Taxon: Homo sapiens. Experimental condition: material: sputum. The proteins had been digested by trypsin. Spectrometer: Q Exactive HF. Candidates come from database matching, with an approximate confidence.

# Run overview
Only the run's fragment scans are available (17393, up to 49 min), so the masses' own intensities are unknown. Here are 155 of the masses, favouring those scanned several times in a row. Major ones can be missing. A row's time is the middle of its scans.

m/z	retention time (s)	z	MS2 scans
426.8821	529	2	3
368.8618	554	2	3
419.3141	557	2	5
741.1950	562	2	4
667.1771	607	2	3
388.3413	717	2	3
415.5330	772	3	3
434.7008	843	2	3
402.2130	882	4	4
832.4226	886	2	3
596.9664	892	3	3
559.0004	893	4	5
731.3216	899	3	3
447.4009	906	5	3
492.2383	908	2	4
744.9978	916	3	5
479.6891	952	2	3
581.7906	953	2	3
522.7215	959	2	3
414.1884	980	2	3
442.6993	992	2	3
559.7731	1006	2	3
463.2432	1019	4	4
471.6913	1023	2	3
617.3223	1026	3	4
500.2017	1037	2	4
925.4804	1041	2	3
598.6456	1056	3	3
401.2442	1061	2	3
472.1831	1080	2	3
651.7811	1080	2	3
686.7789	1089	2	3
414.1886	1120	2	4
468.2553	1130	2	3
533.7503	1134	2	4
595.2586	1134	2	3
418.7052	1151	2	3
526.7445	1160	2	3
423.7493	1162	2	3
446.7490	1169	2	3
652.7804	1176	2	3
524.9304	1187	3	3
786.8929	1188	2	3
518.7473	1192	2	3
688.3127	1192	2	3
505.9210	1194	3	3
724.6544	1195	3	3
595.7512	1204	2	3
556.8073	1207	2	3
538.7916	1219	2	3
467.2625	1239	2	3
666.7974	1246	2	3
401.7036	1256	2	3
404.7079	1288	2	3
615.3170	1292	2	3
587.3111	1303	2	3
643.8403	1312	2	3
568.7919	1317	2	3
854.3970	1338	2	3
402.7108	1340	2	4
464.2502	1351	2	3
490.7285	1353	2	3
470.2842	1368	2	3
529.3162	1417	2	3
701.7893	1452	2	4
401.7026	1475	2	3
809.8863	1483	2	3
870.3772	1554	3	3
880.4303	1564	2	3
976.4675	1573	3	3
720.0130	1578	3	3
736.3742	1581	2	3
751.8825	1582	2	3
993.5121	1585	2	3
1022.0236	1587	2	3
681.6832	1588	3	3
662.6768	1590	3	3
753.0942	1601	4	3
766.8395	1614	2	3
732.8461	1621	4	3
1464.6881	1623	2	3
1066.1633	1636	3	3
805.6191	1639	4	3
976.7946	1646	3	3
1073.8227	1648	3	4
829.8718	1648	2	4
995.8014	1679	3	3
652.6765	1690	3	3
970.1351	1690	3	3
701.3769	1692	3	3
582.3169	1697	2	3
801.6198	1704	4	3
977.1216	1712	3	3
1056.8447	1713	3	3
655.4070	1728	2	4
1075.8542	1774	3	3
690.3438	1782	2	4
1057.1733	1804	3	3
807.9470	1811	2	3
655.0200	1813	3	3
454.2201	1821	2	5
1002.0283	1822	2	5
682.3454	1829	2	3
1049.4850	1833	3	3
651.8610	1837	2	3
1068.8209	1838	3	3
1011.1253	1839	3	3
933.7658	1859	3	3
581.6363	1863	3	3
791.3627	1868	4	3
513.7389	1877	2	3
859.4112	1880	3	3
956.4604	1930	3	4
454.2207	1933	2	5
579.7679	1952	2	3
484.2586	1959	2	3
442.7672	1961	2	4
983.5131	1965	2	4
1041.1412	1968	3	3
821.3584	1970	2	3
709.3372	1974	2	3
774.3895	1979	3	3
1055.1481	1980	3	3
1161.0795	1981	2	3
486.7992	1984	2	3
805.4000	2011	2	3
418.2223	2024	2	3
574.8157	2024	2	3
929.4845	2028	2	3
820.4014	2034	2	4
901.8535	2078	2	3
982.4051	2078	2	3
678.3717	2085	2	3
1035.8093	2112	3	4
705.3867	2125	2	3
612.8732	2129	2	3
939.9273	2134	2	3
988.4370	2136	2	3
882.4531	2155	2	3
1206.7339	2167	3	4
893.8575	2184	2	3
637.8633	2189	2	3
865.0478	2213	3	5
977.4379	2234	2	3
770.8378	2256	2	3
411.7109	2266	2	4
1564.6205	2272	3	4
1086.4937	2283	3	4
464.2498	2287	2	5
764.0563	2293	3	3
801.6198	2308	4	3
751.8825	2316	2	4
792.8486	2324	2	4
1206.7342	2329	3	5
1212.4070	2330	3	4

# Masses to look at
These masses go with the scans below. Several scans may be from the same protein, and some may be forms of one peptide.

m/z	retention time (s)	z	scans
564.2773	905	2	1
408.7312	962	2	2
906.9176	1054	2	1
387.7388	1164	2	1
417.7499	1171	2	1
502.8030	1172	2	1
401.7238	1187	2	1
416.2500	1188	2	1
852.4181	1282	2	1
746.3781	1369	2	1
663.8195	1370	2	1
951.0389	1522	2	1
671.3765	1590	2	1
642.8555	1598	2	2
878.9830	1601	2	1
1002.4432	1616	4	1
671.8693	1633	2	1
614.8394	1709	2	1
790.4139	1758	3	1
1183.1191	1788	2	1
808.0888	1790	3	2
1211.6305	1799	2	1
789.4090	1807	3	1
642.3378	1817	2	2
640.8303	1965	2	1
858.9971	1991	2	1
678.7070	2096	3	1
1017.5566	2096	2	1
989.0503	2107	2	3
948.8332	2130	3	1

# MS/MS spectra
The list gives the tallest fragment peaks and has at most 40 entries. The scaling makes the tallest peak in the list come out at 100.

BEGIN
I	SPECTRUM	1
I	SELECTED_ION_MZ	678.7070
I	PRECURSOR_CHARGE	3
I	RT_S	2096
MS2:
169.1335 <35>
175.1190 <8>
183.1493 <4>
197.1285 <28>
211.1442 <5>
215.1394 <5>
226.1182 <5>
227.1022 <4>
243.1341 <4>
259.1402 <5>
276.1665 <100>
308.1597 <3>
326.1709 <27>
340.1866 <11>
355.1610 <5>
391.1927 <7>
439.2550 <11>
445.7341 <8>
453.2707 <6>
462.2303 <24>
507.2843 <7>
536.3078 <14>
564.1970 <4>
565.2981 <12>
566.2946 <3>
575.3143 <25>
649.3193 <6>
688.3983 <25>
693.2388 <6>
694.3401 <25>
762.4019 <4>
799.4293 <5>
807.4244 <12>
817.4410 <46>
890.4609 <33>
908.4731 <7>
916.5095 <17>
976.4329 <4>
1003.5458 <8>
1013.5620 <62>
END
What it could be:
  [+57.0215]-APEPLELTLPVELLADTR	65%
  none of these	35%
From: BPI fold-containing family B member 2 (BPIFB2, Q8N4F0), if the peptide is right
Identified fragments: y2 (276.1665) | y9 (1013.5620) | y7 (817.4410) | internal-PV-CO (169.1335) | b8-H2O (890.4609) | internal-PV (197.1285) | internal-PVE (326.1709) | b6 (694.3401) | y5 (575.3143) | y6 (688.3983) | y4 (462.2303) | y8 (916.5095) | b5 (565.2981) | b7 (807.4244) | internal-EPL (340.1866) | internal-LPVE (439.2550) | y1 (175.1190) | b9-H2O (1003.5458) | b8 (908.4731) | y3 (391.1927) | y9^2 (507.2843) | internal-PLEL (453.2707) | b3 (355.1610) | y7-H2O (799.4293) | internal-LT (215.1394) | b2 (226.1182) | internal-PL (211.1442) | y2-NH3 (259.1402) | internal-PE (227.1022) | internal-PL-CO (183.1493) | internal-LE (243.1341) | internal-PVE-H2O (308.1597)

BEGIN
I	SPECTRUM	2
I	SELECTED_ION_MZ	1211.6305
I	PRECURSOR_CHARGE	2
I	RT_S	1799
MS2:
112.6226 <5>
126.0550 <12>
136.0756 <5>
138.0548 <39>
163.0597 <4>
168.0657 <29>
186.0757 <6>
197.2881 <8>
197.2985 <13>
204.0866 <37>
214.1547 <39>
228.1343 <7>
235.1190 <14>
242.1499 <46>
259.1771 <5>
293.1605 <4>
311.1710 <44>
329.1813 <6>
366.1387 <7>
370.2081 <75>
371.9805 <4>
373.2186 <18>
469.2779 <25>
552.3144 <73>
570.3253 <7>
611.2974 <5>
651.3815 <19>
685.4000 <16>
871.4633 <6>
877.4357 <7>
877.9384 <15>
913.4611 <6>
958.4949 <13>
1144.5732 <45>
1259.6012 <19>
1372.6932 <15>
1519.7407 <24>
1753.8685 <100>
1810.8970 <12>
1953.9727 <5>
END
What it could be:
  [+57.0215]-ALQVTVPHFLDWSGEALQPTR	75%
  none of these	25%
From: BPI fold-containing family B member 2 (BPIFB2, Q8N4F0), if the peptide is right
Identified fragments: y15 (1753.8685) | b3 (370.2081) | b5-H2O (552.3144) | b2 (242.1499) | y10 (1144.5732) | internal-QVT-H2O (311.1710) | a2 (214.1547) | b4 (469.2779) | y13 (1519.7407) | y11 (1259.6012) | b6-H2O (651.3815) | y3 (373.2186) | y6 (685.4000) | y15^2 iso1 (877.9384) | y12 (1372.6932) | internal-PH (235.1190) | y9 (958.4949) | b5 (570.3253) | y15^2 (877.4357) | internal-QV (228.1343) | y8 (871.4633) | internal-QVT (329.1813) | y17 (1953.9727)

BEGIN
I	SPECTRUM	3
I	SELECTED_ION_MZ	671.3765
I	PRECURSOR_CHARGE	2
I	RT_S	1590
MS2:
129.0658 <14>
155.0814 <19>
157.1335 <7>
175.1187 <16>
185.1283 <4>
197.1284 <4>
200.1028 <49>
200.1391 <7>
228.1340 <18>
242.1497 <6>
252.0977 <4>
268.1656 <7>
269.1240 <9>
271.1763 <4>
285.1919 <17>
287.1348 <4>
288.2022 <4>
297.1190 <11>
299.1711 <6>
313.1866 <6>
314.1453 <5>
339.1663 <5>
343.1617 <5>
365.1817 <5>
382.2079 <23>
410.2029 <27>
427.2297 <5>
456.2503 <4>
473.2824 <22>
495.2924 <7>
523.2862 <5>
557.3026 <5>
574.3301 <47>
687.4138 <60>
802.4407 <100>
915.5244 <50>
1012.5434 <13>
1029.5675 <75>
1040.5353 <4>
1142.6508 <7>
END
What it could be:
  AGALNLDITGQLR	99%
From: BPI fold-containing family B member 2 (BPIFB2, Q8N4F0)
Identified fragments: y7 (802.4407) | y9 (1029.5675) | y6 (687.4138) | y8 (915.5244) | b3 (200.1028) | y5 (574.3301) | b5-NH3 (410.2029) | y4 (473.2824) | internal-LN (228.1340) | a4 (285.1919) | y1 (175.1187) | b2 (129.0658) | y9-NH3 (1012.5434) | internal-TGQ-H2O (269.1240) | internal-LN-CO (200.1391) | y10 (1142.6508) | internal-AL-CO (157.1335) | internal-QL (242.1497) | b4 (313.1866) | internal-ALN (299.1711) | b5 (427.2297) | b6-NH3 (523.2862) | y5-NH3 (557.3026) | internal-NLD (343.1617) | internal-TGQ (287.1348) | y2 (288.2022) | internal-AL (185.1283) | y2-NH3 (271.1763)

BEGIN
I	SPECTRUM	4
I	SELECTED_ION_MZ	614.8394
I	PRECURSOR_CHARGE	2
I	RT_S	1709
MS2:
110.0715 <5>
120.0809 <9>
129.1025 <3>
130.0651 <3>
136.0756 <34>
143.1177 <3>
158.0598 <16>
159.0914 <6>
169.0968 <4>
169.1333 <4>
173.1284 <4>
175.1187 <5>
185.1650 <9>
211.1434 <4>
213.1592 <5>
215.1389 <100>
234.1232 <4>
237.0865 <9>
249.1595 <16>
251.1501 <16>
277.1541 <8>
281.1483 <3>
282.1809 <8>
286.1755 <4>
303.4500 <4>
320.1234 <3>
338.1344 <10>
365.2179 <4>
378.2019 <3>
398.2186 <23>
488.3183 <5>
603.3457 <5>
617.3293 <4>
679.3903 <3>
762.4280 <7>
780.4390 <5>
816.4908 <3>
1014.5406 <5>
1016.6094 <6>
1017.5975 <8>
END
What it could be:
  IHFPLATYAPV	99%
From: Tubulin alpha-1A chain (TUBA1A, Q71U36) (or a close relative)
Identified fragments: y2 (215.1389) | imm. Y (136.0756) | b3 (398.2186) | b2 (251.1501) | imm. F (120.0809) | internal-PLA (282.1809) | b7-H2O (762.4280) | imm. H (110.0715) | b9 (1014.5406) | b7 (780.4390) | y3 (286.1755) | internal-PLATYA (617.3293) | internal-AP (169.0968) | internal-PL (211.1434) | b6 (679.3903)

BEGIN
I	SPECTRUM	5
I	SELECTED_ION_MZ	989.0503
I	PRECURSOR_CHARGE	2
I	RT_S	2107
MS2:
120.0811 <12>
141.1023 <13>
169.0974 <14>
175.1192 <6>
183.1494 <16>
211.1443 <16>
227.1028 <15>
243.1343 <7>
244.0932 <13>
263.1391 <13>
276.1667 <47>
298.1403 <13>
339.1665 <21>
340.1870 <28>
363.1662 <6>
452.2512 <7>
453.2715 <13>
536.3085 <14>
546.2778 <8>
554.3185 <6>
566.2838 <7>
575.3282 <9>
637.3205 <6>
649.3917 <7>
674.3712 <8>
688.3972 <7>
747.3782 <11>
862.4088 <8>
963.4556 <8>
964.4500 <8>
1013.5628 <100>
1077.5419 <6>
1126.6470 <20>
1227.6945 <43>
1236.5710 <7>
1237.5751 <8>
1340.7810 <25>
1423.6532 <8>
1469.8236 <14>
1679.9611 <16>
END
What it could be:
  APEPLELTLPVELLADTR	99%
From: BPI fold-containing family B member 2 (BPIFB2, Q8N4F0)
Identified fragments: y9 (1013.5628) | y2 (276.1667) | y11 (1227.6945) | internal-EPL (340.1870) | y12 (1340.7810) | y10 (1126.6470) | internal-PL-CO (183.1494) | y15 (1679.9611) | internal-PL (211.1443) | internal-PE (227.1028) | b2 (169.0974) | y13 (1469.8236) | a2 (141.1023) | b3 (298.1403) | internal-PLEL (453.2715) | internal-LE (243.1343) | y6 (688.3972) | internal-PEPLE (566.2838) | y1 (175.1192) | b6 (637.3205) | internal-PLELT (554.3185)

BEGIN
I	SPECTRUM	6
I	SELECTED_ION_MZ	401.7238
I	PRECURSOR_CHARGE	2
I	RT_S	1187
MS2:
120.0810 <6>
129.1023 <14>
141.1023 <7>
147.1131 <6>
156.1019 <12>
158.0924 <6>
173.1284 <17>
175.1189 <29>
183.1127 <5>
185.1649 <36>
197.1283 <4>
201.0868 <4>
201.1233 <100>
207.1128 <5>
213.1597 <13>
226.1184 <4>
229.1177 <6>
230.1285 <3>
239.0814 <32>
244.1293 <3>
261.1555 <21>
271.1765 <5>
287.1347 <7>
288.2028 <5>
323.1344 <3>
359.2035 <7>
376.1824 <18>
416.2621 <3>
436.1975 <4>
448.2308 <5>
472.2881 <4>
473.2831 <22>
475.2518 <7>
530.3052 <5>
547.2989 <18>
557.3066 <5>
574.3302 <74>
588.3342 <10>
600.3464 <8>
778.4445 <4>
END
Relative to scan 3, this peptide measures about 539.31 Da lighter. Recurring here: scan 3's y1, y2, y4 and y5.
What it could be:
  DITGQLR	99%
From: BPI fold-containing family B member 2 (BPIFB2, Q8N4F0)
Identified fragments: a2 (201.1233) | y5 (574.3302) | y1 (175.1189) | y4 (473.2831) | internal-TGQ (287.1347) | b2 (229.1177) | y1-NH3 (158.0924) | y5-NH3 (557.3066) | y2-NH3 (271.1765) | y2 (288.2028) | y3 (416.2621)

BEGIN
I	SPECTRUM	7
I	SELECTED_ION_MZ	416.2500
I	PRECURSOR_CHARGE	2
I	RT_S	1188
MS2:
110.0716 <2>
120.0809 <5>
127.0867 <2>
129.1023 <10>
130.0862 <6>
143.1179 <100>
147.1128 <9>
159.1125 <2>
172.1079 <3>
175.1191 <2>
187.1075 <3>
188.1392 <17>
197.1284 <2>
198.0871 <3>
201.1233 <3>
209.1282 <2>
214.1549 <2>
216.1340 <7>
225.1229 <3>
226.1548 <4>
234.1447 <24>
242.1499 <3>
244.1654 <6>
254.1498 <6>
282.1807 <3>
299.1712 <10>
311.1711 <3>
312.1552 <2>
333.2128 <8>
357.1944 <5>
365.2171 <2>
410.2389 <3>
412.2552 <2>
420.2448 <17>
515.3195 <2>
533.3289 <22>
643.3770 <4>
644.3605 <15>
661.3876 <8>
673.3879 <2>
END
What it could be:
  [+57.0215]-LQLSVSK	90%
From: BPI fold-containing family B member 2 (BPIFB2, Q8N4F0)
Identified fragments: a1 (143.1179) | y2 (234.1447) | y5 (533.3289) | y4 (420.2448) | y6-NH3 (644.3605) | y1-H2O (129.1023) | b2 (299.1712) | y1 (147.1128) | y3 (333.2128) | y6 (661.3876) | y2-H2O (216.1340) | y1-NH3 (130.0862) | y6-H2O (643.3770) | internal-QL (242.1499) | internal-SV (187.1075) | internal-LS (201.1233) | internal-SV-CO (159.1125) | internal-QL-CO (214.1549) | y5-H2O (515.3195) | b3 (412.2552)

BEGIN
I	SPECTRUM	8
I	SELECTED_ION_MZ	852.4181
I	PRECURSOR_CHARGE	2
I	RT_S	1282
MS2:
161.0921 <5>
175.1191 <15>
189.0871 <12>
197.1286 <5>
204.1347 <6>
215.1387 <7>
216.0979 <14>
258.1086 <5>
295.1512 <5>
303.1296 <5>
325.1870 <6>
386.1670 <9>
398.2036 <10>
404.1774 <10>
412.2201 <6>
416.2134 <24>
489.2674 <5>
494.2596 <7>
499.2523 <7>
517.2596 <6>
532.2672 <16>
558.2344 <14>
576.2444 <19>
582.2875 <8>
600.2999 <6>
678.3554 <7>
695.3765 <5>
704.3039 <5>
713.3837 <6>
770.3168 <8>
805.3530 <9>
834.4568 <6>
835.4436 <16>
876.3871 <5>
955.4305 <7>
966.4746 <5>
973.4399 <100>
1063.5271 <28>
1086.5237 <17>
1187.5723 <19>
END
What it could be:
  TSSQLTLPATQC[+57.0215]PDGK	99%
From: Immunoglobulin alpha-2 heavy chain (P0DOX2) (or a close relative)
Identified fragments: y9 (973.4399) | y4 (416.2134) | y11 (1187.5723) | y5 (576.2444) | y10 (1086.5237) | y5-H2O (558.2344) | internal-SQ (216.0979) | b2 (189.0871) | b4 (404.1774) | y4-H2O (398.2036) | y7 (805.3530) | b4-H2O (386.1670) | b5-H2O (499.2523) | y9-H2O (955.4305) | internal-LT (215.1387) | b5 (517.2596) | b7-H2O (713.3837) | y2 (204.1347) | b6-H2O (600.2999) | a2 (161.0921) | y8 (876.3871) | internal-LT-H2O (197.1286) | y6 (704.3039) | a5 (489.2674) | internal-SSQ (303.1296) | b3-H2O (258.1086)

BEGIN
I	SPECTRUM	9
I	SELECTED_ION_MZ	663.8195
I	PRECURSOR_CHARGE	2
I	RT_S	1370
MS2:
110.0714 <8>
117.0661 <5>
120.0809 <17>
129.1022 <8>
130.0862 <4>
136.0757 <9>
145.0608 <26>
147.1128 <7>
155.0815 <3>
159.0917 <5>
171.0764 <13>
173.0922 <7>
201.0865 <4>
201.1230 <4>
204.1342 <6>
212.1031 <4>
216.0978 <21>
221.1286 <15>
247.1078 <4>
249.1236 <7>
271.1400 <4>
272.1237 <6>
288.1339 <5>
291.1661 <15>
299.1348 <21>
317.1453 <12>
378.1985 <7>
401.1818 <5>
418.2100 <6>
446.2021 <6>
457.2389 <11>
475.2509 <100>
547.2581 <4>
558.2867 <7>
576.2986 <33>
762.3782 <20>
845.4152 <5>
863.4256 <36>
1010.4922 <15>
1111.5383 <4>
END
What it could be:
  SGATFTWTPSSGK	99%
From: Immunoglobulin alpha-2 heavy chain (P0DOX2) (or a close relative)
Identified fragments: y5 (475.2509) | y8 (863.4256) | y6 (576.2986) | b2 (145.0608) | b3 (216.0978) | b4-H2O (299.1348) | y7 (762.3782) | imm. F (120.0809) | y9 (1010.4922) | internal-TF-CO (221.1286) | y3 (291.1661) | b4 (317.1453) | y5-H2O (457.2389) | y1-H2O (129.1022) | internal-TF (249.1236) | y4 (378.1985) | y1 (147.1128) | internal-AT (173.0922) | y6-H2O (558.2867) | y2 (204.1342) | b5-H2O (446.2021) | internal-PSS (272.1237) | a2 (117.0661) | internal-TW (288.1339) | y8-H2O (845.4152) | imm. W (159.0917) | y10 (1111.5383) | y1-NH3 (130.0862) | internal-AT-H2O (155.0815)

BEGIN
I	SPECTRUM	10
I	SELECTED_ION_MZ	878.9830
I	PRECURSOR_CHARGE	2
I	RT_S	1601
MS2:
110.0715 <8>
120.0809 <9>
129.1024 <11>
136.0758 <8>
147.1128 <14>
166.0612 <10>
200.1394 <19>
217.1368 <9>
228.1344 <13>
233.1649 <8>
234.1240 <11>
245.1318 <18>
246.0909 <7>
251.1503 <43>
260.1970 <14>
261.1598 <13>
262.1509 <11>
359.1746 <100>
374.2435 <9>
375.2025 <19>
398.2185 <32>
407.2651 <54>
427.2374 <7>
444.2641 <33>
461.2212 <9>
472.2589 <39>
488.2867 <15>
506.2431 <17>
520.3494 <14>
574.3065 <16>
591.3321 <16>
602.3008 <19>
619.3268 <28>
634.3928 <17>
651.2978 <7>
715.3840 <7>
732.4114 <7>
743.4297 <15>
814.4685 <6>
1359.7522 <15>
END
Compared with scan 4, this peptide measures about 528.29 Da heavier. The peaks in common include that scan's b2 and b3. Shifted by that mass: scan 4's y2 to 743.4297 (y7 here), y3 to 814.4685 (y8 here).
What it could be:
  IHFPLATYAPVISAEK	90%
From: Tubulin alpha-1A chain (TUBA1A, Q71U36) (or a close relative)
Identified fragments: b2 (251.1503) | b8^2 (472.2589) | b3 (398.2185) | y13 (1359.7522) | y7 (743.4297) | y1 (147.1128) | y1-H2O (129.1024) | imm. F (120.0809) | imm. Y (136.0758) | imm. H (110.0715) | b14-H2O^2 (732.4114) | y8 (814.4685)

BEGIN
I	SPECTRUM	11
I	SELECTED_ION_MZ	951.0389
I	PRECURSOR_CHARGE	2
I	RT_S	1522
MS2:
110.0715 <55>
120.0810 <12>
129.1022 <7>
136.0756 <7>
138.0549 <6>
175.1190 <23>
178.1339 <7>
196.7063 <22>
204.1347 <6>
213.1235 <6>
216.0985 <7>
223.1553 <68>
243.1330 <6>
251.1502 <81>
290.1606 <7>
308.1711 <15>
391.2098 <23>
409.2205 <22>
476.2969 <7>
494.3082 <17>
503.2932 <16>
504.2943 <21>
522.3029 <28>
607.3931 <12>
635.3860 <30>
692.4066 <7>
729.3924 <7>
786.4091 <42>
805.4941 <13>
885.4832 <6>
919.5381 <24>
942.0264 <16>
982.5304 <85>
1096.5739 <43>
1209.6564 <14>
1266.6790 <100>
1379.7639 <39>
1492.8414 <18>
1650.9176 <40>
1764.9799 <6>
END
What it could be:
  HLGTLIGLNPVGPESQIR	90%
From: BPI fold-containing family B member 2 (BPIFB2, Q8N4F0)
Identified fragments: y12 (1266.6790) | y9 (982.5304) | b2 (251.1502) | a2 (223.1553) | imm. H (110.0715) | y10 (1096.5739) | y7 (786.4091) | y16 (1650.9176) | y13 (1379.7639) | b6 (635.3860) | b5 (522.3029) | b9 (919.5381) | y1 (175.1190) | b4-H2O (391.2098) | b4 (409.2205) | b5-H2O (504.2943) | y14 (1492.8414) | a5 (494.3082) | y4 (503.2932) | precursor-H2O^2 (942.0264) | b3 (308.1711) | y11 (1209.6564) | b8 (805.4941) | a6 (607.3931) | b3-H2O (290.1606) | b7 (692.4066) | y6 (729.3924) | internal-SQ (216.0985) | y8 (885.4832)

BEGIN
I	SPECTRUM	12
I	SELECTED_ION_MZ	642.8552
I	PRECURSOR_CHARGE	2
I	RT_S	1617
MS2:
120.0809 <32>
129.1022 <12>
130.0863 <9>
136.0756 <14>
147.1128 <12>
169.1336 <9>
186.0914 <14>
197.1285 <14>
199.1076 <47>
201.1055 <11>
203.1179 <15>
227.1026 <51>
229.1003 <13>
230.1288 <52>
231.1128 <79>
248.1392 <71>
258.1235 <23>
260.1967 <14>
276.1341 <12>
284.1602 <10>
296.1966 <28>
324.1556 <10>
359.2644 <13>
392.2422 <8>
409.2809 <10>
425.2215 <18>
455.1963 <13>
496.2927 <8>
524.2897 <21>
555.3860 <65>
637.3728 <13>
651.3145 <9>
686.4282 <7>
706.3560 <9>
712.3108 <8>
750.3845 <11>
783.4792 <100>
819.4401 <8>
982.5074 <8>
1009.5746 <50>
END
What it could be:
  QFPEPMPVVLK	99%
From: BPI fold-containing family B member 2 (BPIFB2, Q8N4F0)
Identified fragments: y7 (783.4792) | a2 (248.1392) | y5 (555.3860) | internal-PE (227.1026) | y9 (1009.5746) | internal-PE-CO (199.1076) | imm. F (120.0809) | internal-PVV (296.1966) | b2-H2O (258.1235) | internal-PMPVV (524.2897) | internal-PMPV (425.2215) | internal-PV (197.1285) | y2 (260.1967) | y3 (359.2644) | internal-PEPM (455.1963) | internal-PMPVVL (637.3728) | internal-PM (229.1003) | y1-H2O (129.1022) | b2 (276.1341) | y1 (147.1128) | internal-PM-CO (201.1055) | internal-PVVL (409.2809) | internal-PEP (324.1556) | internal-PV-CO (169.1336) | internal-PEPMPV (651.3145) | y1-NH3 (130.0863) | b6-H2O (712.3108) | y7^2 (392.2422) | y6 (686.4282)

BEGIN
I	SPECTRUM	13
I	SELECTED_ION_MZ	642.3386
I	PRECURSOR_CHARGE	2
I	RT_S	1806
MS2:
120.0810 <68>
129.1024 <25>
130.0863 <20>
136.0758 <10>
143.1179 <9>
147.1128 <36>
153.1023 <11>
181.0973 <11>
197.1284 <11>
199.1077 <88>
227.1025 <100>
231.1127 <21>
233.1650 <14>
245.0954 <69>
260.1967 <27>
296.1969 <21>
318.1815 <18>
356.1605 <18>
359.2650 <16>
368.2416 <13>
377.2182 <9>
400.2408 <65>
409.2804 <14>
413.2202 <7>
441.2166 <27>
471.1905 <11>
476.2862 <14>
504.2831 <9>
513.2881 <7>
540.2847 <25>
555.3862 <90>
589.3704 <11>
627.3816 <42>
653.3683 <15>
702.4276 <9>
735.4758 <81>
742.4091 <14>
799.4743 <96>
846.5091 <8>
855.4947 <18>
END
Relative to scan 12, the neutral mass is about 1.03 Da lighter. The peaks in common include that scan's y1, y2, y3 and y5.
What it could be:
  [-17.0265]-QFPEPM[+15.9949]PVVLK	99%
From: BPI fold-containing family B member 2 (BPIFB2, Q8N4F0)
Identified fragments: internal-PE (227.1025) | y7 (799.4743) | y5 (555.3862) | internal-PE-CO (199.1077) | y7-CH4SO (735.4758) | internal-PM[+15.9949] (245.0954) | imm. F (120.0810) | y7^2 (400.2408) | y1 (147.1128) | y2 (260.1967) | internal-PM[+15.9949]PV (441.2166) | internal-PM[+15.9949]PVV (540.2847) | y1-H2O (129.1024) | a2 (231.1127) | internal-PVV (296.1969) | y1-NH3 (130.0863) | b3 (356.1605) | y3 (359.2650) | internal-PM[+15.9949]PVVL (653.3683) | internal-PVVL (409.2804) | y7-CH4SO^2 (368.2416) | internal-PEPM[+15.9949] (471.1905) | internal-PV (197.1284) | y6 (702.4276) | y9-H2O^2 (504.2831) | y9^2 (513.2881)

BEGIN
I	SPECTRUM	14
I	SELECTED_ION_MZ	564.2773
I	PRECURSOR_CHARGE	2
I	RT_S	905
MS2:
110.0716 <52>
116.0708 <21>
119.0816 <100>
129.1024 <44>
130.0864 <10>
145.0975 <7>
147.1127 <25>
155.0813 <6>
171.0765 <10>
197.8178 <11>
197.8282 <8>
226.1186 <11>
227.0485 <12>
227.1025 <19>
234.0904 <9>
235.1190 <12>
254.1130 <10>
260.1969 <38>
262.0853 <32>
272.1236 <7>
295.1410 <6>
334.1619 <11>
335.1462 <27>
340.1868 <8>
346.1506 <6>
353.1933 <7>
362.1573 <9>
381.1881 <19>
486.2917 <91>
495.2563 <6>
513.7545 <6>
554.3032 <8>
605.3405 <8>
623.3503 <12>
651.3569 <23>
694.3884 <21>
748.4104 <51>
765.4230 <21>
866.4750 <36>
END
What it could be:
  TC[+57.0215]TAAHPELK	99%
From: Immunoglobulin alpha-2 heavy chain (P0DOX2) (or a close relative)
Identified fragments: y4 (486.2917) | imm. H (110.0716) | y1-H2O (129.1024) | y2 (260.1969) | y8 (866.4750) | b2 (262.0853) | y1 (147.1127) | y7 (765.4230) | y6 (694.3884) | internal-TAAH (381.1881) | internal-PE (227.1025) | y5 (623.3503) | internal-HP (235.1190) | y1-NH3 (130.0864) | a2 (234.0904) | internal-PEL (340.1868) | y5-H2O (605.3405) | y9^2 (513.7545)

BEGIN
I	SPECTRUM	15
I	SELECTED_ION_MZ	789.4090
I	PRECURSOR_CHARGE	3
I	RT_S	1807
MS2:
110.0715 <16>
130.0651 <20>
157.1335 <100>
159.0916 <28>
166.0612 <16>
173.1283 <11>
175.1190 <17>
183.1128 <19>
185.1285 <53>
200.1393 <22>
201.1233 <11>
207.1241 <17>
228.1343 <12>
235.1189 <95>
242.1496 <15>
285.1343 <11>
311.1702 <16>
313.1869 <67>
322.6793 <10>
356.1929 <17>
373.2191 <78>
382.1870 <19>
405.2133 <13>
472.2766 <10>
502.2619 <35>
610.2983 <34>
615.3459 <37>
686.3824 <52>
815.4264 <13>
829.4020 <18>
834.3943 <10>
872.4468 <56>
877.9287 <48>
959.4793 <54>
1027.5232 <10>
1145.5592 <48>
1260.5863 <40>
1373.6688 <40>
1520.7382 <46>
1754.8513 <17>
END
What it could be:
  ALQVTVPHFLDWSGEALQ[+0.9840]PTR	99%
From: BPI fold-containing family B member 2 (BPIFB2, Q8N4F0)
Identified fragments: a2 (157.1335) | internal-PH (235.1189) | y3 (373.2191) | b3 (313.1869) | y8 (872.4468) | y9 (959.4793) | b2 (185.1285) | y6 (686.3824) | y15^2 (877.9287) | y10 (1145.5592) | y13 (1520.7382) | y11 (1260.5863) | y12 (1373.6688) | y5 (615.3459) | y4 (502.2619) | internal-PHFLD (610.2983) | imm. W (159.0916) | internal-QV-CO (200.1393) | internal-VT-H2O (183.1128) | internal-PHF (382.1870) | y14^2 (829.4020) | internal-PH-CO (207.1241) | y1 (175.1190) | y3-NH3 (356.1929) | y15 (1754.8513) | imm. H (110.0715) | internal-LQ (242.1496) | y7 (815.4264) | internal-QV (228.1343) | internal-VT-CO (173.1283) | internal-VT (201.1233) | internal-HF (285.1343) | y18^2 (1027.5232)

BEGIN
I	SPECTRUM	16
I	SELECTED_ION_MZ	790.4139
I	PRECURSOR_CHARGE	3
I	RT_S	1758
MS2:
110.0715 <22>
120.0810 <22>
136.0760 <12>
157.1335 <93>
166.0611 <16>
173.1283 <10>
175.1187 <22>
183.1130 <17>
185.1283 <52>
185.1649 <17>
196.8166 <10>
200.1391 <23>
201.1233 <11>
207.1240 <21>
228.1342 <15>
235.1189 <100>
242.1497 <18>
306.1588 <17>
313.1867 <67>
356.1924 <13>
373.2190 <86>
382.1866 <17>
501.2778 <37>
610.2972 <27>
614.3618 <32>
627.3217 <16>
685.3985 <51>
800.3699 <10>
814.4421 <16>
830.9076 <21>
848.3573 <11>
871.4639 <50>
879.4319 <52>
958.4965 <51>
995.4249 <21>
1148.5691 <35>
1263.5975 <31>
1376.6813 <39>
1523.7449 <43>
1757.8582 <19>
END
Compared with scan 15, this peptide measures about 3.01 Da heavier. Shared peaks include scan 15's b2, b3, y1 and y3. Moved by the same mass, divided by the ion's charge: scan 15's y10 to 1148.5691, y11 to 1263.5975, y12 to 1376.6813, y13 to 1523.7449, y14^2 to 830.9076.
What it could be:
  ALQVTVPHFLDW[+3.9949]SGEALQPTR	90%
From: BPI fold-containing family B member 2 (BPIFB2, Q8N4F0)
Identified fragments: internal-PH (235.1189) | a2 (157.1335) | y3 (373.2190) | b3 (313.1867) | b2 (185.1283) | y15^2 (879.4319) | y6 (685.3985) | y9 (958.4965) | y8 (871.4639) | y13 (1523.7449) | y12 (1376.6813) | y4 (501.2778) | y10 (1148.5691) | y5 (614.3618) | y11 (1263.5975) | internal-PHFLD (610.2972) | internal-QV-CO (200.1391) | imm. F (120.0810) | imm. H (110.0715) | y1 (175.1187) | internal-PH-CO (207.1240) | y14^2 (830.9076) | y15 (1757.8582) | internal-LQ (242.1497) | internal-VT-H2O (183.1130) | internal-PHF (382.1866) | y7 (814.4421) | internal-QV (228.1342) | y3-NH3 (356.1924) | internal-VT (201.1233) | internal-PHFLDW[+3.9949] (800.3699) | internal-VT-CO (173.1283)

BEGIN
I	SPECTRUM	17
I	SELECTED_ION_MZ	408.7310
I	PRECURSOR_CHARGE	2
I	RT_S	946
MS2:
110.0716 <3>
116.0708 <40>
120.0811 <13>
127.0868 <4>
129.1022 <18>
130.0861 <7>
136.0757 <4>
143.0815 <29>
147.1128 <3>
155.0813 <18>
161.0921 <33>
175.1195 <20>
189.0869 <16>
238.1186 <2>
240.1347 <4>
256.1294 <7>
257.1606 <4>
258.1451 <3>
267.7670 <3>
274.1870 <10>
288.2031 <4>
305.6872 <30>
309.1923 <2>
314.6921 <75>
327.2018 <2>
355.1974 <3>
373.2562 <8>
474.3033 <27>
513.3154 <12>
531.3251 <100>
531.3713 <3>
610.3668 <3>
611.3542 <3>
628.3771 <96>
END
What it could be:
  STPGTVVR	99%
From: BPI fold-containing family B member 2 (BPIFB2, Q8N4F0)
Identified fragments: y5 (531.3251) | y6 (628.3771) | y6^2 (314.6921) | a2 (161.0921) | y6-H2O^2 (305.6872) | y4 (474.3033) | y1 (175.1195) | internal-PG (155.0813) | b2 (189.0869) | y5-H2O (513.3154) | y2 (274.1870) | y3 (373.2562) | internal-TPG (256.1294) | y2-NH3 (257.1606) | internal-PG-CO (127.0868) | internal-PGTV (355.1974) | y6-NH3 (611.3542) | a3 (258.1451) | y6-H2O (610.3668) | internal-TPG-H2O (238.1186)

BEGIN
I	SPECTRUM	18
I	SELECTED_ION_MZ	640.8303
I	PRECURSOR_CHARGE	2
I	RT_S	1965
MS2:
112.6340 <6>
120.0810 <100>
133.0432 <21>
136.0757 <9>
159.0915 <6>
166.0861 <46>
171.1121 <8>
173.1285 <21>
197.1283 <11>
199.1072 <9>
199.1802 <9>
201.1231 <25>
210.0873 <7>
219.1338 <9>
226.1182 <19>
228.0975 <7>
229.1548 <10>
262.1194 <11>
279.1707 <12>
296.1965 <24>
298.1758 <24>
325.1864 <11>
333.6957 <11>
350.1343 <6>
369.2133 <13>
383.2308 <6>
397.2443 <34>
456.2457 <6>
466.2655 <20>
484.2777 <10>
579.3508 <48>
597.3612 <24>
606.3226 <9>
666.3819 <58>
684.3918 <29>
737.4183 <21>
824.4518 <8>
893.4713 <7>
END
What it could be:
  TPVVSISAC[+57.0215]SLF	99%
From: BPI fold-containing family B member 2 (BPIFB2, Q8N4F0)
Identified fragments: imm. F (120.0810) | b7-H2O (666.3819) | b6-H2O (579.3508) | y1 (166.0861) | b4 (397.2443) | b7 (684.3918) | internal-SI (201.1231) | internal-PVV (296.1965) | b6 (597.3612) | b3 (298.1758) | internal-SI-CO (173.1285) | b8-H2O (737.4183) | imm. C(cam) (133.0432) | b5-H2O (466.2655) | y2 (279.1707) | internal-PV (197.1283) | b5 (484.2777) | b2 (199.1072) | a2 (171.1121) | internal-PVVS (383.2308)

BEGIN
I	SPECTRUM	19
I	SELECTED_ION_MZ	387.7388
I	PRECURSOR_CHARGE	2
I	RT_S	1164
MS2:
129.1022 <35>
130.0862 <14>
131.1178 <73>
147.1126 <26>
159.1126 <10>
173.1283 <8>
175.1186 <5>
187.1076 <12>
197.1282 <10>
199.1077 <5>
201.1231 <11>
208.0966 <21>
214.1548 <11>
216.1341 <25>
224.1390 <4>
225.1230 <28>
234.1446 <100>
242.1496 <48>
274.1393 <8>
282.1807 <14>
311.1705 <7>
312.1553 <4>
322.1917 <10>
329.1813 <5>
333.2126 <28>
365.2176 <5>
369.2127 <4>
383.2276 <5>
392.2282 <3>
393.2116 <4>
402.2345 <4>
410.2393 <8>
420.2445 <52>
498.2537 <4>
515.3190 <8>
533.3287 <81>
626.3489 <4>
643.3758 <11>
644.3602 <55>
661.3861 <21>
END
Against scan 7, this peptide measures about 57.02 Da lighter. The peaks in common include scan 7's y1, y2, y3, y4, y5 and y6. Moved by the same mass: that scan's b2 to 242.1496.
What it could be:
  LQLSVSK	99%
From: BPI fold-containing family B member 2 (BPIFB2, Q8N4F0)
Identified fragments: y2 (234.1446) | y5 (533.3287) | y6-NH3 (644.3602) | y4 (420.2445) | b2 (242.1496) | y1-H2O (129.1022) | y3 (333.2126) | b2-NH3 (225.1230) | y1 (147.1126) | y2-H2O (216.1341) | y6 (661.3861) | y1-NH3 (130.0862) | internal-SV (187.1076) | a2 (214.1548) | y6-H2O (643.3758) | internal-LS (201.1231) | y6-H2O^2 (322.1917) | internal-SV-CO (159.1126) | internal-LS-CO (173.1283) | y5-H2O (515.3190) | internal-SVS (274.1393) | internal-QLS-H2O (311.1705) | internal-QLS (329.1813) | y4-H2O (402.2345) | b2-H2O (224.1390)

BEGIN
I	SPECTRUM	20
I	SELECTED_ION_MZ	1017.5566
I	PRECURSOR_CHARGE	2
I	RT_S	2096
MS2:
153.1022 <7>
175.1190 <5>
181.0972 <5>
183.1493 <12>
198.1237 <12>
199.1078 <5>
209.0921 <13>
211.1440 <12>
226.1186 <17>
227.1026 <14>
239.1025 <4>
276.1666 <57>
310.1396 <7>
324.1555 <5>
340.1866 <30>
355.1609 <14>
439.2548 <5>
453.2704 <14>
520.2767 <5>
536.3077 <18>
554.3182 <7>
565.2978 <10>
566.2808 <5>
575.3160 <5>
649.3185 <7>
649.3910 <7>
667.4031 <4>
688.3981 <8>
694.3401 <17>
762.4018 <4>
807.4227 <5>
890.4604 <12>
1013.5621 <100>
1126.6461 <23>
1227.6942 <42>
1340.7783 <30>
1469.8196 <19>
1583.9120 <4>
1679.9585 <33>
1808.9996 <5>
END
Against scan 5, the neutral mass is about 57.01 Da heavier. The peaks in common include scan 5's y2, y6, y9, y10, y11, y12, y13 and y15. Moved by the same mass: scan 5's b3 to 355.1609, b6 to 694.3401.
What it could be:
  [+57.0215]-APEPLELTLPVELLADTR	65%
  none of these	35%
From: BPI fold-containing family B member 2 (BPIFB2, Q8N4F0), if the peptide is right
Identified fragments: y9 (1013.5621) | y2 (276.1666) | y11 (1227.6942) | y15 (1679.9585) | y12 (1340.7783) | internal-EPL (340.1866) | y10 (1126.6461) | y13 (1469.8196) | b2 (226.1186) | b6 (694.3401) | b3 (355.1609) | internal-PE (227.1026) | internal-PLEL (453.2704) | internal-PE-H2O (209.0921) | internal-PL (211.1440) | b8-H2O (890.4604) | a2 (198.1237) | internal-PL-CO (183.1493) | b5 (565.2978) | y6 (688.3981) | internal-PLELT (554.3182) | y16 (1808.9996) | y5 (575.3160) | y1 (175.1190) | b7 (807.4227) | internal-PEP (324.1555) | internal-LPVE (439.2548) | internal-PEPLE (566.2808) | internal-PE-CO (199.1078) | internal-PLELTL (667.4031)

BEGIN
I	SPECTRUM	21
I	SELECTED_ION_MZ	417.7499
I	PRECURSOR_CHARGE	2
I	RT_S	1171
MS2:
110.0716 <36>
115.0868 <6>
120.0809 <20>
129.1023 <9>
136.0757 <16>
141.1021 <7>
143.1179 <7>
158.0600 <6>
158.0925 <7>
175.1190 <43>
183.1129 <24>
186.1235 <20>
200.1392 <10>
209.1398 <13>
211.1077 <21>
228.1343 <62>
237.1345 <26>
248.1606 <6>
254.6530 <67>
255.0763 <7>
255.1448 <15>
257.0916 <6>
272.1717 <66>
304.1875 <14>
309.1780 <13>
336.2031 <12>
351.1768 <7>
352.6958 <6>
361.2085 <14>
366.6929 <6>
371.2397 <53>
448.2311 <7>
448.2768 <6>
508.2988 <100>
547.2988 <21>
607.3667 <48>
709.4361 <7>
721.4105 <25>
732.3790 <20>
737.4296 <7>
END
What it could be:
  LNVHVPR	99%
From: BPI fold-containing family B member 2 (BPIFB2, Q8N4F0)
Identified fragments: y4 (508.2988) | y4^2 (254.6530) | y2 (272.1717) | b2 (228.1343) | y3 (371.2397) | y5 (607.3667) | y1 (175.1190) | imm. H (110.0716) | internal-VH (237.1345) | y6 (721.4105) | b2-NH3 (211.1077) | y2-NH3 (255.1448) | y5^2 (304.1875) | y6^2 (361.2085) | internal-VH-CO (209.1398) | internal-VHV (336.2031) | a2 (200.1392) | internal-NVH (351.1768) | y1-NH3 (158.0925) | y6-NH3^2 (352.6958)

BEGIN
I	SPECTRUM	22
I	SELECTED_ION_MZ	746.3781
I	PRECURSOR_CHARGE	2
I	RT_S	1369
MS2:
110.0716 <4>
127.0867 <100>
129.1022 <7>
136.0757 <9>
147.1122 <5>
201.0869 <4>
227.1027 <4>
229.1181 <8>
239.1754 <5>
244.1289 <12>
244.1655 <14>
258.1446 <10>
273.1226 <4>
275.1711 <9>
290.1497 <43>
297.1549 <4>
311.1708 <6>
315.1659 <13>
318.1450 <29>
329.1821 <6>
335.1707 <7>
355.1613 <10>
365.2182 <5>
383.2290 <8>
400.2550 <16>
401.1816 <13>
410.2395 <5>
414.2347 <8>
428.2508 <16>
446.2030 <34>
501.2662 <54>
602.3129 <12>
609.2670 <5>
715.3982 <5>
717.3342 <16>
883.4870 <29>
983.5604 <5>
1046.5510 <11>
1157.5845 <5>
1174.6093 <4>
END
What it could be:
  [+57.0215]-PYQYPALTPEQK	70%
  none of these	30%
From: Fructose-bisphosphate aldolase A (ALDOA, P04075), if the peptide is right
Identified fragments: a1 (127.0867) | y4 (501.2662) | a2 (290.1497) | b3 (446.2030) | y8 (883.4870) | b2 (318.1450) | y5 (602.3129) | y9 (1046.5510) | internal-PEQ (355.1613) | y2-NH3 (258.1446) | imm. Y (136.0757) | y2 (275.1711) | internal-PALT (383.2290) | y1-H2O (129.1022) | y6 (715.3982) | y10-NH3 (1157.5845) | y1 (147.1122) | b4 (609.2670) | y10 (1174.6093) | internal-PE (227.1027)

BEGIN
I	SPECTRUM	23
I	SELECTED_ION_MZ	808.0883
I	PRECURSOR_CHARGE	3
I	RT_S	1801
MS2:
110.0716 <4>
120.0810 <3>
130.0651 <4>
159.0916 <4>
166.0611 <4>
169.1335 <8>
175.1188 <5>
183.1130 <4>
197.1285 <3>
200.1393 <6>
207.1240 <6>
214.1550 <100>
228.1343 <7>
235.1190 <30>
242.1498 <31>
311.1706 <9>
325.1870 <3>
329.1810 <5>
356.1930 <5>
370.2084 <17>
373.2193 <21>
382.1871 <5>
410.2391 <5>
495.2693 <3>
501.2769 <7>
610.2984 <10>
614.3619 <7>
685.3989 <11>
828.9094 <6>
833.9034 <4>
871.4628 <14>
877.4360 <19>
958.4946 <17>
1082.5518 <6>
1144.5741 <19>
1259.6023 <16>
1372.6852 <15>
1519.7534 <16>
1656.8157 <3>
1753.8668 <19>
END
Compared with scan 16, this peptide measures about 53.02 Da heavier. The peaks in common include scan 16's y1, y3, y4, y5, y6, y8 and y9.
What it could be:
  [+57.0215]-ALQVTVPHFLDWSGEALQPTR	75%
  none of these	25%
From: BPI fold-containing family B member 2 (BPIFB2, Q8N4F0), if the peptide is right
Identified fragments: a2 (214.1550) | b2 (242.1498) | internal-PH (235.1190) | y3 (373.2193) | y15^2 (877.4360) | y15 (1753.8668) | y10 (1144.5741) | b3 (370.2084) | y9 (958.4946) | y11 (1259.6023) | y13 (1519.7534) | y12 (1372.6852) | y8 (871.4628) | y6 (685.3989) | internal-PHFLD (610.2984) | internal-QVT-H2O (311.1706) | internal-VP-CO (169.1335) | y4 (501.2769) | internal-QV (228.1343) | y5 (614.3619) | y14^2 (828.9094) | internal-QV-CO (200.1393) | y19-NH3^2 (1082.5518) | internal-PH-CO (207.1240) | internal-PHF (382.1871) | internal-QVT (329.1810) | internal-ALQP (410.2391) | y1 (175.1188) | y3-NH3 (356.1930) | imm. W (159.0916) | imm. H (110.0716) | internal-PHFL (495.2693) | internal-VP (197.1285) | y14 (1656.8157) | imm. F (120.0810)

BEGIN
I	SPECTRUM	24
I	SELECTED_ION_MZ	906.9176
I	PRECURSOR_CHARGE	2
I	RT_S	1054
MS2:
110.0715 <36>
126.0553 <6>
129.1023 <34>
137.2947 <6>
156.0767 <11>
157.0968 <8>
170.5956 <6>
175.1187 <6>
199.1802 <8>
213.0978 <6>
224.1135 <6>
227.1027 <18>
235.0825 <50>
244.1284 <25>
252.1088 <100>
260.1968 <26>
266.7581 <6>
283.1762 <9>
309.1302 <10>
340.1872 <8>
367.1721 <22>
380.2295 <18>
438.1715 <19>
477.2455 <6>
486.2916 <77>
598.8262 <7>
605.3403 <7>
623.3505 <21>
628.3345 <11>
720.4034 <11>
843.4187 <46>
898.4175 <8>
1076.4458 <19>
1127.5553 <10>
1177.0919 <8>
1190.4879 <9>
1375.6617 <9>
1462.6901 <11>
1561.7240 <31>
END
Compared with scan 14, the neutral mass is about 685.28 Da heavier. The peaks in common include that scan's y2, y4 and y5.
What it could be:
  NHGETFTC[+57.0215]TAAHPELK	90%
From: Immunoglobulin alpha-2 heavy chain (P0DOX2) (or a close relative)
Identified fragments: b2 (252.1088) | y4 (486.2916) | b2-NH3 (235.0825) | imm. H (110.0715) | y1-H2O (129.1023) | y14 (1561.7240) | y2 (260.1968) | internal-TAA (244.1284) | y5 (623.3505) | b4 (438.1715) | internal-PE (227.1027) | y10 (1127.5553) | b3 (309.1302) | y12 (1375.6617) | b11 (1190.4879) | internal-PEL (340.1872) | y5-H2O (605.3403) | a2 (224.1135) | internal-HPEL (477.2455)

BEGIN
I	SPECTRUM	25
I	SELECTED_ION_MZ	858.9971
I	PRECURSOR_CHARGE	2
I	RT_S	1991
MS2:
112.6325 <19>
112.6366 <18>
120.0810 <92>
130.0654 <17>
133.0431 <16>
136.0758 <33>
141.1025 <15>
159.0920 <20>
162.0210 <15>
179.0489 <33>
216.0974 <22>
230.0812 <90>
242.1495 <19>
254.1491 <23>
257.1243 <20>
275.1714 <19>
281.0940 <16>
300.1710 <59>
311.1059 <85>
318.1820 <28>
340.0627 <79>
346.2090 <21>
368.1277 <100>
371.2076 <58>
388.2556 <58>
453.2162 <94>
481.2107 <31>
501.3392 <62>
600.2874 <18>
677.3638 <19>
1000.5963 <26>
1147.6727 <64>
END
What it could be:
  LSQQLFDSALLLLQK	85%
  none of these	15%
From: BPI fold-containing family B member 2 (BPIFB2, Q8N4F0)
Identified fragments: imm. F (120.0810) | y10 (1147.6727) | y4 (501.3392) | y3 (388.2556) | y9 (1000.5963) | y2 (275.1714)

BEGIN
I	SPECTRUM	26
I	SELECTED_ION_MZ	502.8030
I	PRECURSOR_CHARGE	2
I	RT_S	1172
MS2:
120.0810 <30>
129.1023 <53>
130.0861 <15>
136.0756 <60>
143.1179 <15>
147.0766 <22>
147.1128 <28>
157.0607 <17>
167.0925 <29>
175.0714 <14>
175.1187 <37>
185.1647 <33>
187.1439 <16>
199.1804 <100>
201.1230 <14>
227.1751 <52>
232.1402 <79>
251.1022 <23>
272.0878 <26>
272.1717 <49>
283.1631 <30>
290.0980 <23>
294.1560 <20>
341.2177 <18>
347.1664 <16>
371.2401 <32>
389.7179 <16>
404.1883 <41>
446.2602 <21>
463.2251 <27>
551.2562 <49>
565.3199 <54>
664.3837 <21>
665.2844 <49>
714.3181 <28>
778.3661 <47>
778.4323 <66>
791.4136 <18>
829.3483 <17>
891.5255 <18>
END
Compared with scan 21, this peptide measures about 170.11 Da heavier. Recurring here: scan 21's y1, y2 and y3. Shifted by that mass, divided by the ion's charge: that scan's y6^2 to 446.2602 (y7^2 here).
What it could be:
  ILNVH[+57.0215]VPR	90%
From: BPI fold-containing family B member 2 (BPIFB2, Q8N4F0)
Identified fragments: a2 (199.1804) | y6 (778.4323) | y4 (565.3199) | b2 (227.1751) | y2 (272.1717) | y1 (175.1187) | y3 (371.2401) | y4^2 (283.1631) | y5 (664.3837) | y7^2 (446.2602) | b3 (341.2177) | y6^2 (389.7179)

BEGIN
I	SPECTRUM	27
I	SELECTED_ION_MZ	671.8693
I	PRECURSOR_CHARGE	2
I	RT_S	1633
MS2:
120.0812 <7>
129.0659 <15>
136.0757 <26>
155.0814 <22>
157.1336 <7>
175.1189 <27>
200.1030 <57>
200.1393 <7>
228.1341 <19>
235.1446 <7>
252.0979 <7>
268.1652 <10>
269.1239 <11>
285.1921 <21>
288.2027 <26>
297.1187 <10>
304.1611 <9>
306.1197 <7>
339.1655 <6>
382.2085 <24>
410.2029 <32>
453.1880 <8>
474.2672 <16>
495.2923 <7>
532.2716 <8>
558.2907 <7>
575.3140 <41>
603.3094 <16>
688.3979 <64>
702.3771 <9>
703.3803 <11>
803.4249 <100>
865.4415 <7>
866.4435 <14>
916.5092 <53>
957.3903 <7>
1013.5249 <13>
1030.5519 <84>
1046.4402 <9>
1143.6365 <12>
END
Relative to scan 3, the neutral mass is about 0.99 Da heavier. Shared peaks include scan 3's b2, b3, y1 and y2. Moved by the same mass: that scan's y4 to 474.2672, y5 to 575.3140, y6 to 688.3979, y7 to 803.4249, y8 to 916.5092.
What it could be:
  AGALNLDITGQ[+0.9840]LR	98%
From: BPI fold-containing family B member 2 (BPIFB2, Q8N4F0)
Identified fragments: y7 (803.4249) | y9 (1030.5519) | y6 (688.3979) | b3 (200.1030) | y8 (916.5092) | y5 (575.3140) | b5-NH3 (410.2029) | y1 (175.1189) | y2 (288.2027) | internal-LN (228.1341) | y4 (474.2672) | b2 (129.0659) | y9-NH3 (1013.5249) | y10 (1143.6365) | y5-NH3 (558.2907) | internal-LN-CO (200.1393)

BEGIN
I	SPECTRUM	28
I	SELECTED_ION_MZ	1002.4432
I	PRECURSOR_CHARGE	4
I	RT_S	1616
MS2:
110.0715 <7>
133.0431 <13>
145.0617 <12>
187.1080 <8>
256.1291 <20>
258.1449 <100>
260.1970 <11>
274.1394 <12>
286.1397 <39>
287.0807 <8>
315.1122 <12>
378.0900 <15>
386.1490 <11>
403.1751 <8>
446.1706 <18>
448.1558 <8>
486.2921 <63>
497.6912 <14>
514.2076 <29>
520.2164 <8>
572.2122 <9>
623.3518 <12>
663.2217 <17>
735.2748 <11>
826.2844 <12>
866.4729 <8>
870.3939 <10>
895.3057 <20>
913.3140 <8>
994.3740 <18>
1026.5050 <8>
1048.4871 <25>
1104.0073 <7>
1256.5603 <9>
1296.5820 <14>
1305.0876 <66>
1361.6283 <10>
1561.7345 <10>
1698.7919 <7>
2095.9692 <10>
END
What it could be:
  [+57.0215]-DLC[+57.0215]GC[+57.0215]YSVSSVLPGC[+57.0215]AQPWNHGETFTC[+57.0215]TAAHPELK	40%
  none of these	60%
From: Immunoglobulin alpha-2 heavy chain (P0DOX2) (or a close relative), if the peptide is right
Identified fragments: a2 (258.1449) | y23^2 (1305.0876) | y4 (486.2921) | b2 (286.1397) | internal-PGC[+57.0215]AQ (514.2076) | y18^2 (1048.4871) | b7-H2O (895.3057) | internal-SVS-H2O (256.1291) | b3 (446.1706) | b8-H2O (994.3740) | b5 (663.2217) | internal-C[+57.0215]GC[+57.0215] (378.0900) | y23-NH3^2 (1296.5820) | imm. C(cam) (133.0431) | internal-SVS (274.1394) | a1 (145.0617) | internal-PGC[+57.0215] (315.1122) | b6 (826.2844) | y5 (623.3518) | y2 (260.1970) | internal-PGC[+57.0215]A (386.1490) | y18 (2095.9692) | y24^2 (1361.6283) | y14 (1561.7345) | y23^3 (870.3939) | y22^2 (1256.5603) | y8 (866.4729) | y9 (1026.5050) | b7 (913.3140) | internal-SV (187.1080) | y19-NH3^2 (1104.0073) | imm. H (110.0715) | y15 (1698.7919)

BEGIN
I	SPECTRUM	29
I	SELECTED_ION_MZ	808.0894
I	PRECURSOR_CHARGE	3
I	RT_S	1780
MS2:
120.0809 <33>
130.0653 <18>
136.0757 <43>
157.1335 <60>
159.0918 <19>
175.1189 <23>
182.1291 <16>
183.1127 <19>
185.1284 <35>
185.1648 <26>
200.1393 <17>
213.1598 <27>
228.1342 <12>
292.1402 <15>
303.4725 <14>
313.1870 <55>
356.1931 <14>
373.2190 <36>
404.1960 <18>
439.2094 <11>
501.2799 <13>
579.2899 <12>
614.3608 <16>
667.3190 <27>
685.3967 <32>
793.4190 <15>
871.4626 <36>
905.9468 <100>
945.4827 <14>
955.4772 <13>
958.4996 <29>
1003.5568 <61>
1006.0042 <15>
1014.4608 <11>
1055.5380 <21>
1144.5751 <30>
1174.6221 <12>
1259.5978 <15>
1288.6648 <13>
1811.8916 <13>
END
Compared with scan 16, this peptide measures about 53.03 Da heavier. The peaks in common include that scan's b3, y1, y3, y4, y5, y6, y8 and y9. Moved by the same mass, divided by the ion's charge: that scan's y15^2 to 905.9468.
What it could be:
  ALQVTVPH[+57.0215]FLDWSGEALQPTR	70%
  none of these	30%
From: BPI fold-containing family B member 2 (BPIFB2, Q8N4F0), if the peptide is right
Identified fragments: y15^2 (905.9468) | a2 (157.1335) | b3 (313.1870) | y8 (871.4626) | y3 (373.2190) | b2 (185.1284) | imm. F (120.0809) | y6 (685.3967) | y10 (1144.5751) | y9 (958.4996) | internal-PH[+57.0215]FLD (667.3190) | y1 (175.1189) | y18^2 (1055.5380) | imm. W (159.0918) | internal-QV-CO (200.1393) | y5 (614.3608) | y17^2 (1006.0042) | y11 (1259.5978) | internal-PH[+57.0215] (292.1402) | y3-NH3 (356.1931) | y16^2 (955.4772) | y4 (501.2799) | internal-QV (228.1342) | internal-PH[+57.0215]F (439.2094)

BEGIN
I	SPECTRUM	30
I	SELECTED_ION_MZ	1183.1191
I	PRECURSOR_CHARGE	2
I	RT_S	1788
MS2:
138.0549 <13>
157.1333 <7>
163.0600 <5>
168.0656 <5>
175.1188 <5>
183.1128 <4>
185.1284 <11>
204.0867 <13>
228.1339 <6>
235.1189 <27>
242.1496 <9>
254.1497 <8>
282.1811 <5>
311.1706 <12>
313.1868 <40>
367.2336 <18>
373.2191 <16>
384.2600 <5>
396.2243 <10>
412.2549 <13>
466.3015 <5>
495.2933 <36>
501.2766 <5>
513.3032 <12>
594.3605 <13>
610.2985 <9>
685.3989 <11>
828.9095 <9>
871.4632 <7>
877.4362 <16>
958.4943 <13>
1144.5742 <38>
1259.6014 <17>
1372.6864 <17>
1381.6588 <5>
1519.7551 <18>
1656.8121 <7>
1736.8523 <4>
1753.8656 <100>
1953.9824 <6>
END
Relative to scan 15, the neutral mass is about 0.98 Da lighter. Shared peaks include that scan's b2, b3, y1 and y3. Shifted by that mass: scan 15's y4 to 501.2766, y6 to 685.3989, y8 to 871.4632, y9 to 958.4943, y10 to 1144.5742.
What it could be:
  ALQVTVPHFLDWSGEALQPTR	99%
From: BPI fold-containing family B member 2 (BPIFB2, Q8N4F0)
Identified fragments: y15 (1753.8656) | b3 (313.1868) | y10 (1144.5742) | b5-H2O (495.2933) | internal-PH (235.1189) | y13 (1519.7551) | y12 (1372.6864) | y11 (1259.6014) | y15^2 (877.4362) | y3 (373.2191) | b4 (412.2549) | y9 (958.4943) | b6-H2O (594.3605) | b5 (513.3032) | y6 (685.3989) | b2 (185.1284) | internal-LQ (242.1496) | internal-PHFLD (610.2985) | y14^2 (828.9095) | y14 (1656.8121) | a2 (157.1333) | y8 (871.4632) | y17 (1953.9824) | internal-QV (228.1339) | y1 (175.1188) | a4 (384.2600) | y4 (501.2766) | y15-NH3 (1736.8523)

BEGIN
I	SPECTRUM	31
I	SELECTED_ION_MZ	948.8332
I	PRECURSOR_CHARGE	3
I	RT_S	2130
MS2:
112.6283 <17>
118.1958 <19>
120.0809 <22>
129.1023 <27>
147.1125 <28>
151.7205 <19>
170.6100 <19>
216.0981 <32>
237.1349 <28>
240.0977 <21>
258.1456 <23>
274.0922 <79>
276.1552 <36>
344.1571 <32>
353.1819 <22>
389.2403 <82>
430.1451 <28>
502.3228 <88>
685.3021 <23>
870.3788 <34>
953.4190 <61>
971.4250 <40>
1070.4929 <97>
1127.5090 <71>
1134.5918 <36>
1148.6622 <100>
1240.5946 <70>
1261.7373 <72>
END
What it could be:
  HVGTEGSMATVGLSQQLFDSALLLLQ[+0.9840]K	90%
From: BPI fold-containing family B member 2 (BPIFB2, Q8N4F0)
Identified fragments: y10 (1148.6622) | b11 (1070.4929) | y4 (502.3228) | y3 (389.2403) | y11 (1261.7373) | b12 (1127.5090) | b13 (1240.5946) | b10-H2O (953.4190) | b10 (971.4250) | y2 (276.1552) | b9 (870.3788) | internal-SQ (216.0981) | internal-SQQ (344.1571) | y1 (147.1125) | b2 (237.1349) | y1-H2O (129.1023) | y2-H2O (258.1456) | imm. F (120.0809)

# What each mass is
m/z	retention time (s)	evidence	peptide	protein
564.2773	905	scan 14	TC[+57.0215]TAAHPELK	Immunoglobulin alpha-2 heavy chain (P0DOX2) (or a close relative)
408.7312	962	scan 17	STPGTVVR	BPIFB2
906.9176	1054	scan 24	NHGETFTC[+57.0215]TAAHPELK	Immunoglobulin alpha-2 heavy chain (P0DOX2) (or a close relative)
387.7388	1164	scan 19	LQLSVSK	BPIFB2
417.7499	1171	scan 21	LNVHVPR	BPIFB2
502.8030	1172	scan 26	ILNVH[+57.0215]VPR	BPIFB2
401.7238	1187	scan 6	DITGQLR	BPIFB2
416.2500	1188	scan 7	[+57.0215]-LQLSVSK	BPIFB2
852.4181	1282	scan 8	TSSQLTLPATQC[+57.0215]PDGK	Immunoglobulin alpha-2 heavy chain (P0DOX2) (or a close relative)
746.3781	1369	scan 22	[+57.0215]-PYQYPALTPEQK (uncertain)	ALDOA, if the peptide is right
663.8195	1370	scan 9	SGATFTWTPSSGK	Immunoglobulin alpha-2 heavy chain (P0DOX2) (or a close relative)
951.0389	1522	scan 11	HLGTLIGLNPVGPESQIR	BPIFB2
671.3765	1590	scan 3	AGALNLDITGQLR	BPIFB2
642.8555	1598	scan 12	QFPEPMPVVLK	BPIFB2
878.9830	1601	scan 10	IHFPLATYAPVISAEK	TUBA1A (or a close relative)
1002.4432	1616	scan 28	[+57.0215]-DLC[+57.0215]GC[+57.0215]YSVSSVLPGC[+57.0215]AQPWNHGETFTC[+57.0215]TAAHPELK (only a guess)	Immunoglobulin alpha-2 heavy chain (P0DOX2) (or a close relative), if the peptide is right
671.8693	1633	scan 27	AGALNLDITGQ[+0.9840]LR	BPIFB2
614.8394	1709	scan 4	IHFPLATYAPV	TUBA1A (or a close relative)
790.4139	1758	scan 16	ALQVTVPHFLDW[+3.9949]SGEALQPTR	BPIFB2
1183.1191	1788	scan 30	ALQVTVPHFLDWSGEALQPTR	BPIFB2
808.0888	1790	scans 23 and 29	[+57.0215]-ALQVTVPHFLDWSGEALQPTR (uncertain)	BPIFB2, if the peptide is right
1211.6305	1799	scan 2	[+57.0215]-ALQVTVPHFLDWSGEALQPTR (uncertain)	BPIFB2, if the peptide is right
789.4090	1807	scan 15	ALQVTVPHFLDWSGEALQ[+0.9840]PTR	BPIFB2
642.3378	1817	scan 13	[-17.0265]-QFPEPM[+15.9949]PVVLK	BPIFB2
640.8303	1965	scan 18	TPVVSISAC[+57.0215]SLF	BPIFB2
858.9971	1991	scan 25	LSQQLFDSALLLLQK	BPIFB2
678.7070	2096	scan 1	[+57.0215]-APEPLELTLPVELLADTR (uncertain)	BPIFB2, if the peptide is right
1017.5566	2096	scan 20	[+57.0215]-APEPLELTLPVELLADTR (uncertain)	BPIFB2, if the peptide is right
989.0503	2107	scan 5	APEPLELTLPVELLADTR	BPIFB2
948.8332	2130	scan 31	HVGTEGSMATVGLSQQLFDSALLLLQ[+0.9840]K	BPIFB2

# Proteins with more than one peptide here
- Scans 3, 5, 6, 7, 11, 12, 13, 15, 16, 17, 18, 19, 21, 25, 26, 27, 30 and 31: 13 peptides of BPI fold-containing family B member 2 (BPIFB2, Q8N4F0). These scans cover residues 21-28, 48-68, 71-78, 104-121, 129-140, 187-204, 247-286, 307-317 and 366-372 of its 458 residues. Scans 1, 2, 20, 23 and 29 may belong here too.
- Scans 4 and 10: 2 peptides of Tubulin alpha-1A chain (TUBA1A, Q71U36). These scans cover residues 265-280 of its 451 residues. Each could also come from a close relative.
- Scans 8, 9, 14 and 24: 4 peptides of Immunoglobulin alpha-2 heavy chain (P0DOX2). These scans cover residues 181-196, 258-270 and 299-314 of its 455 residues. Each could also come from a close relative. Scan 28 may belong here too.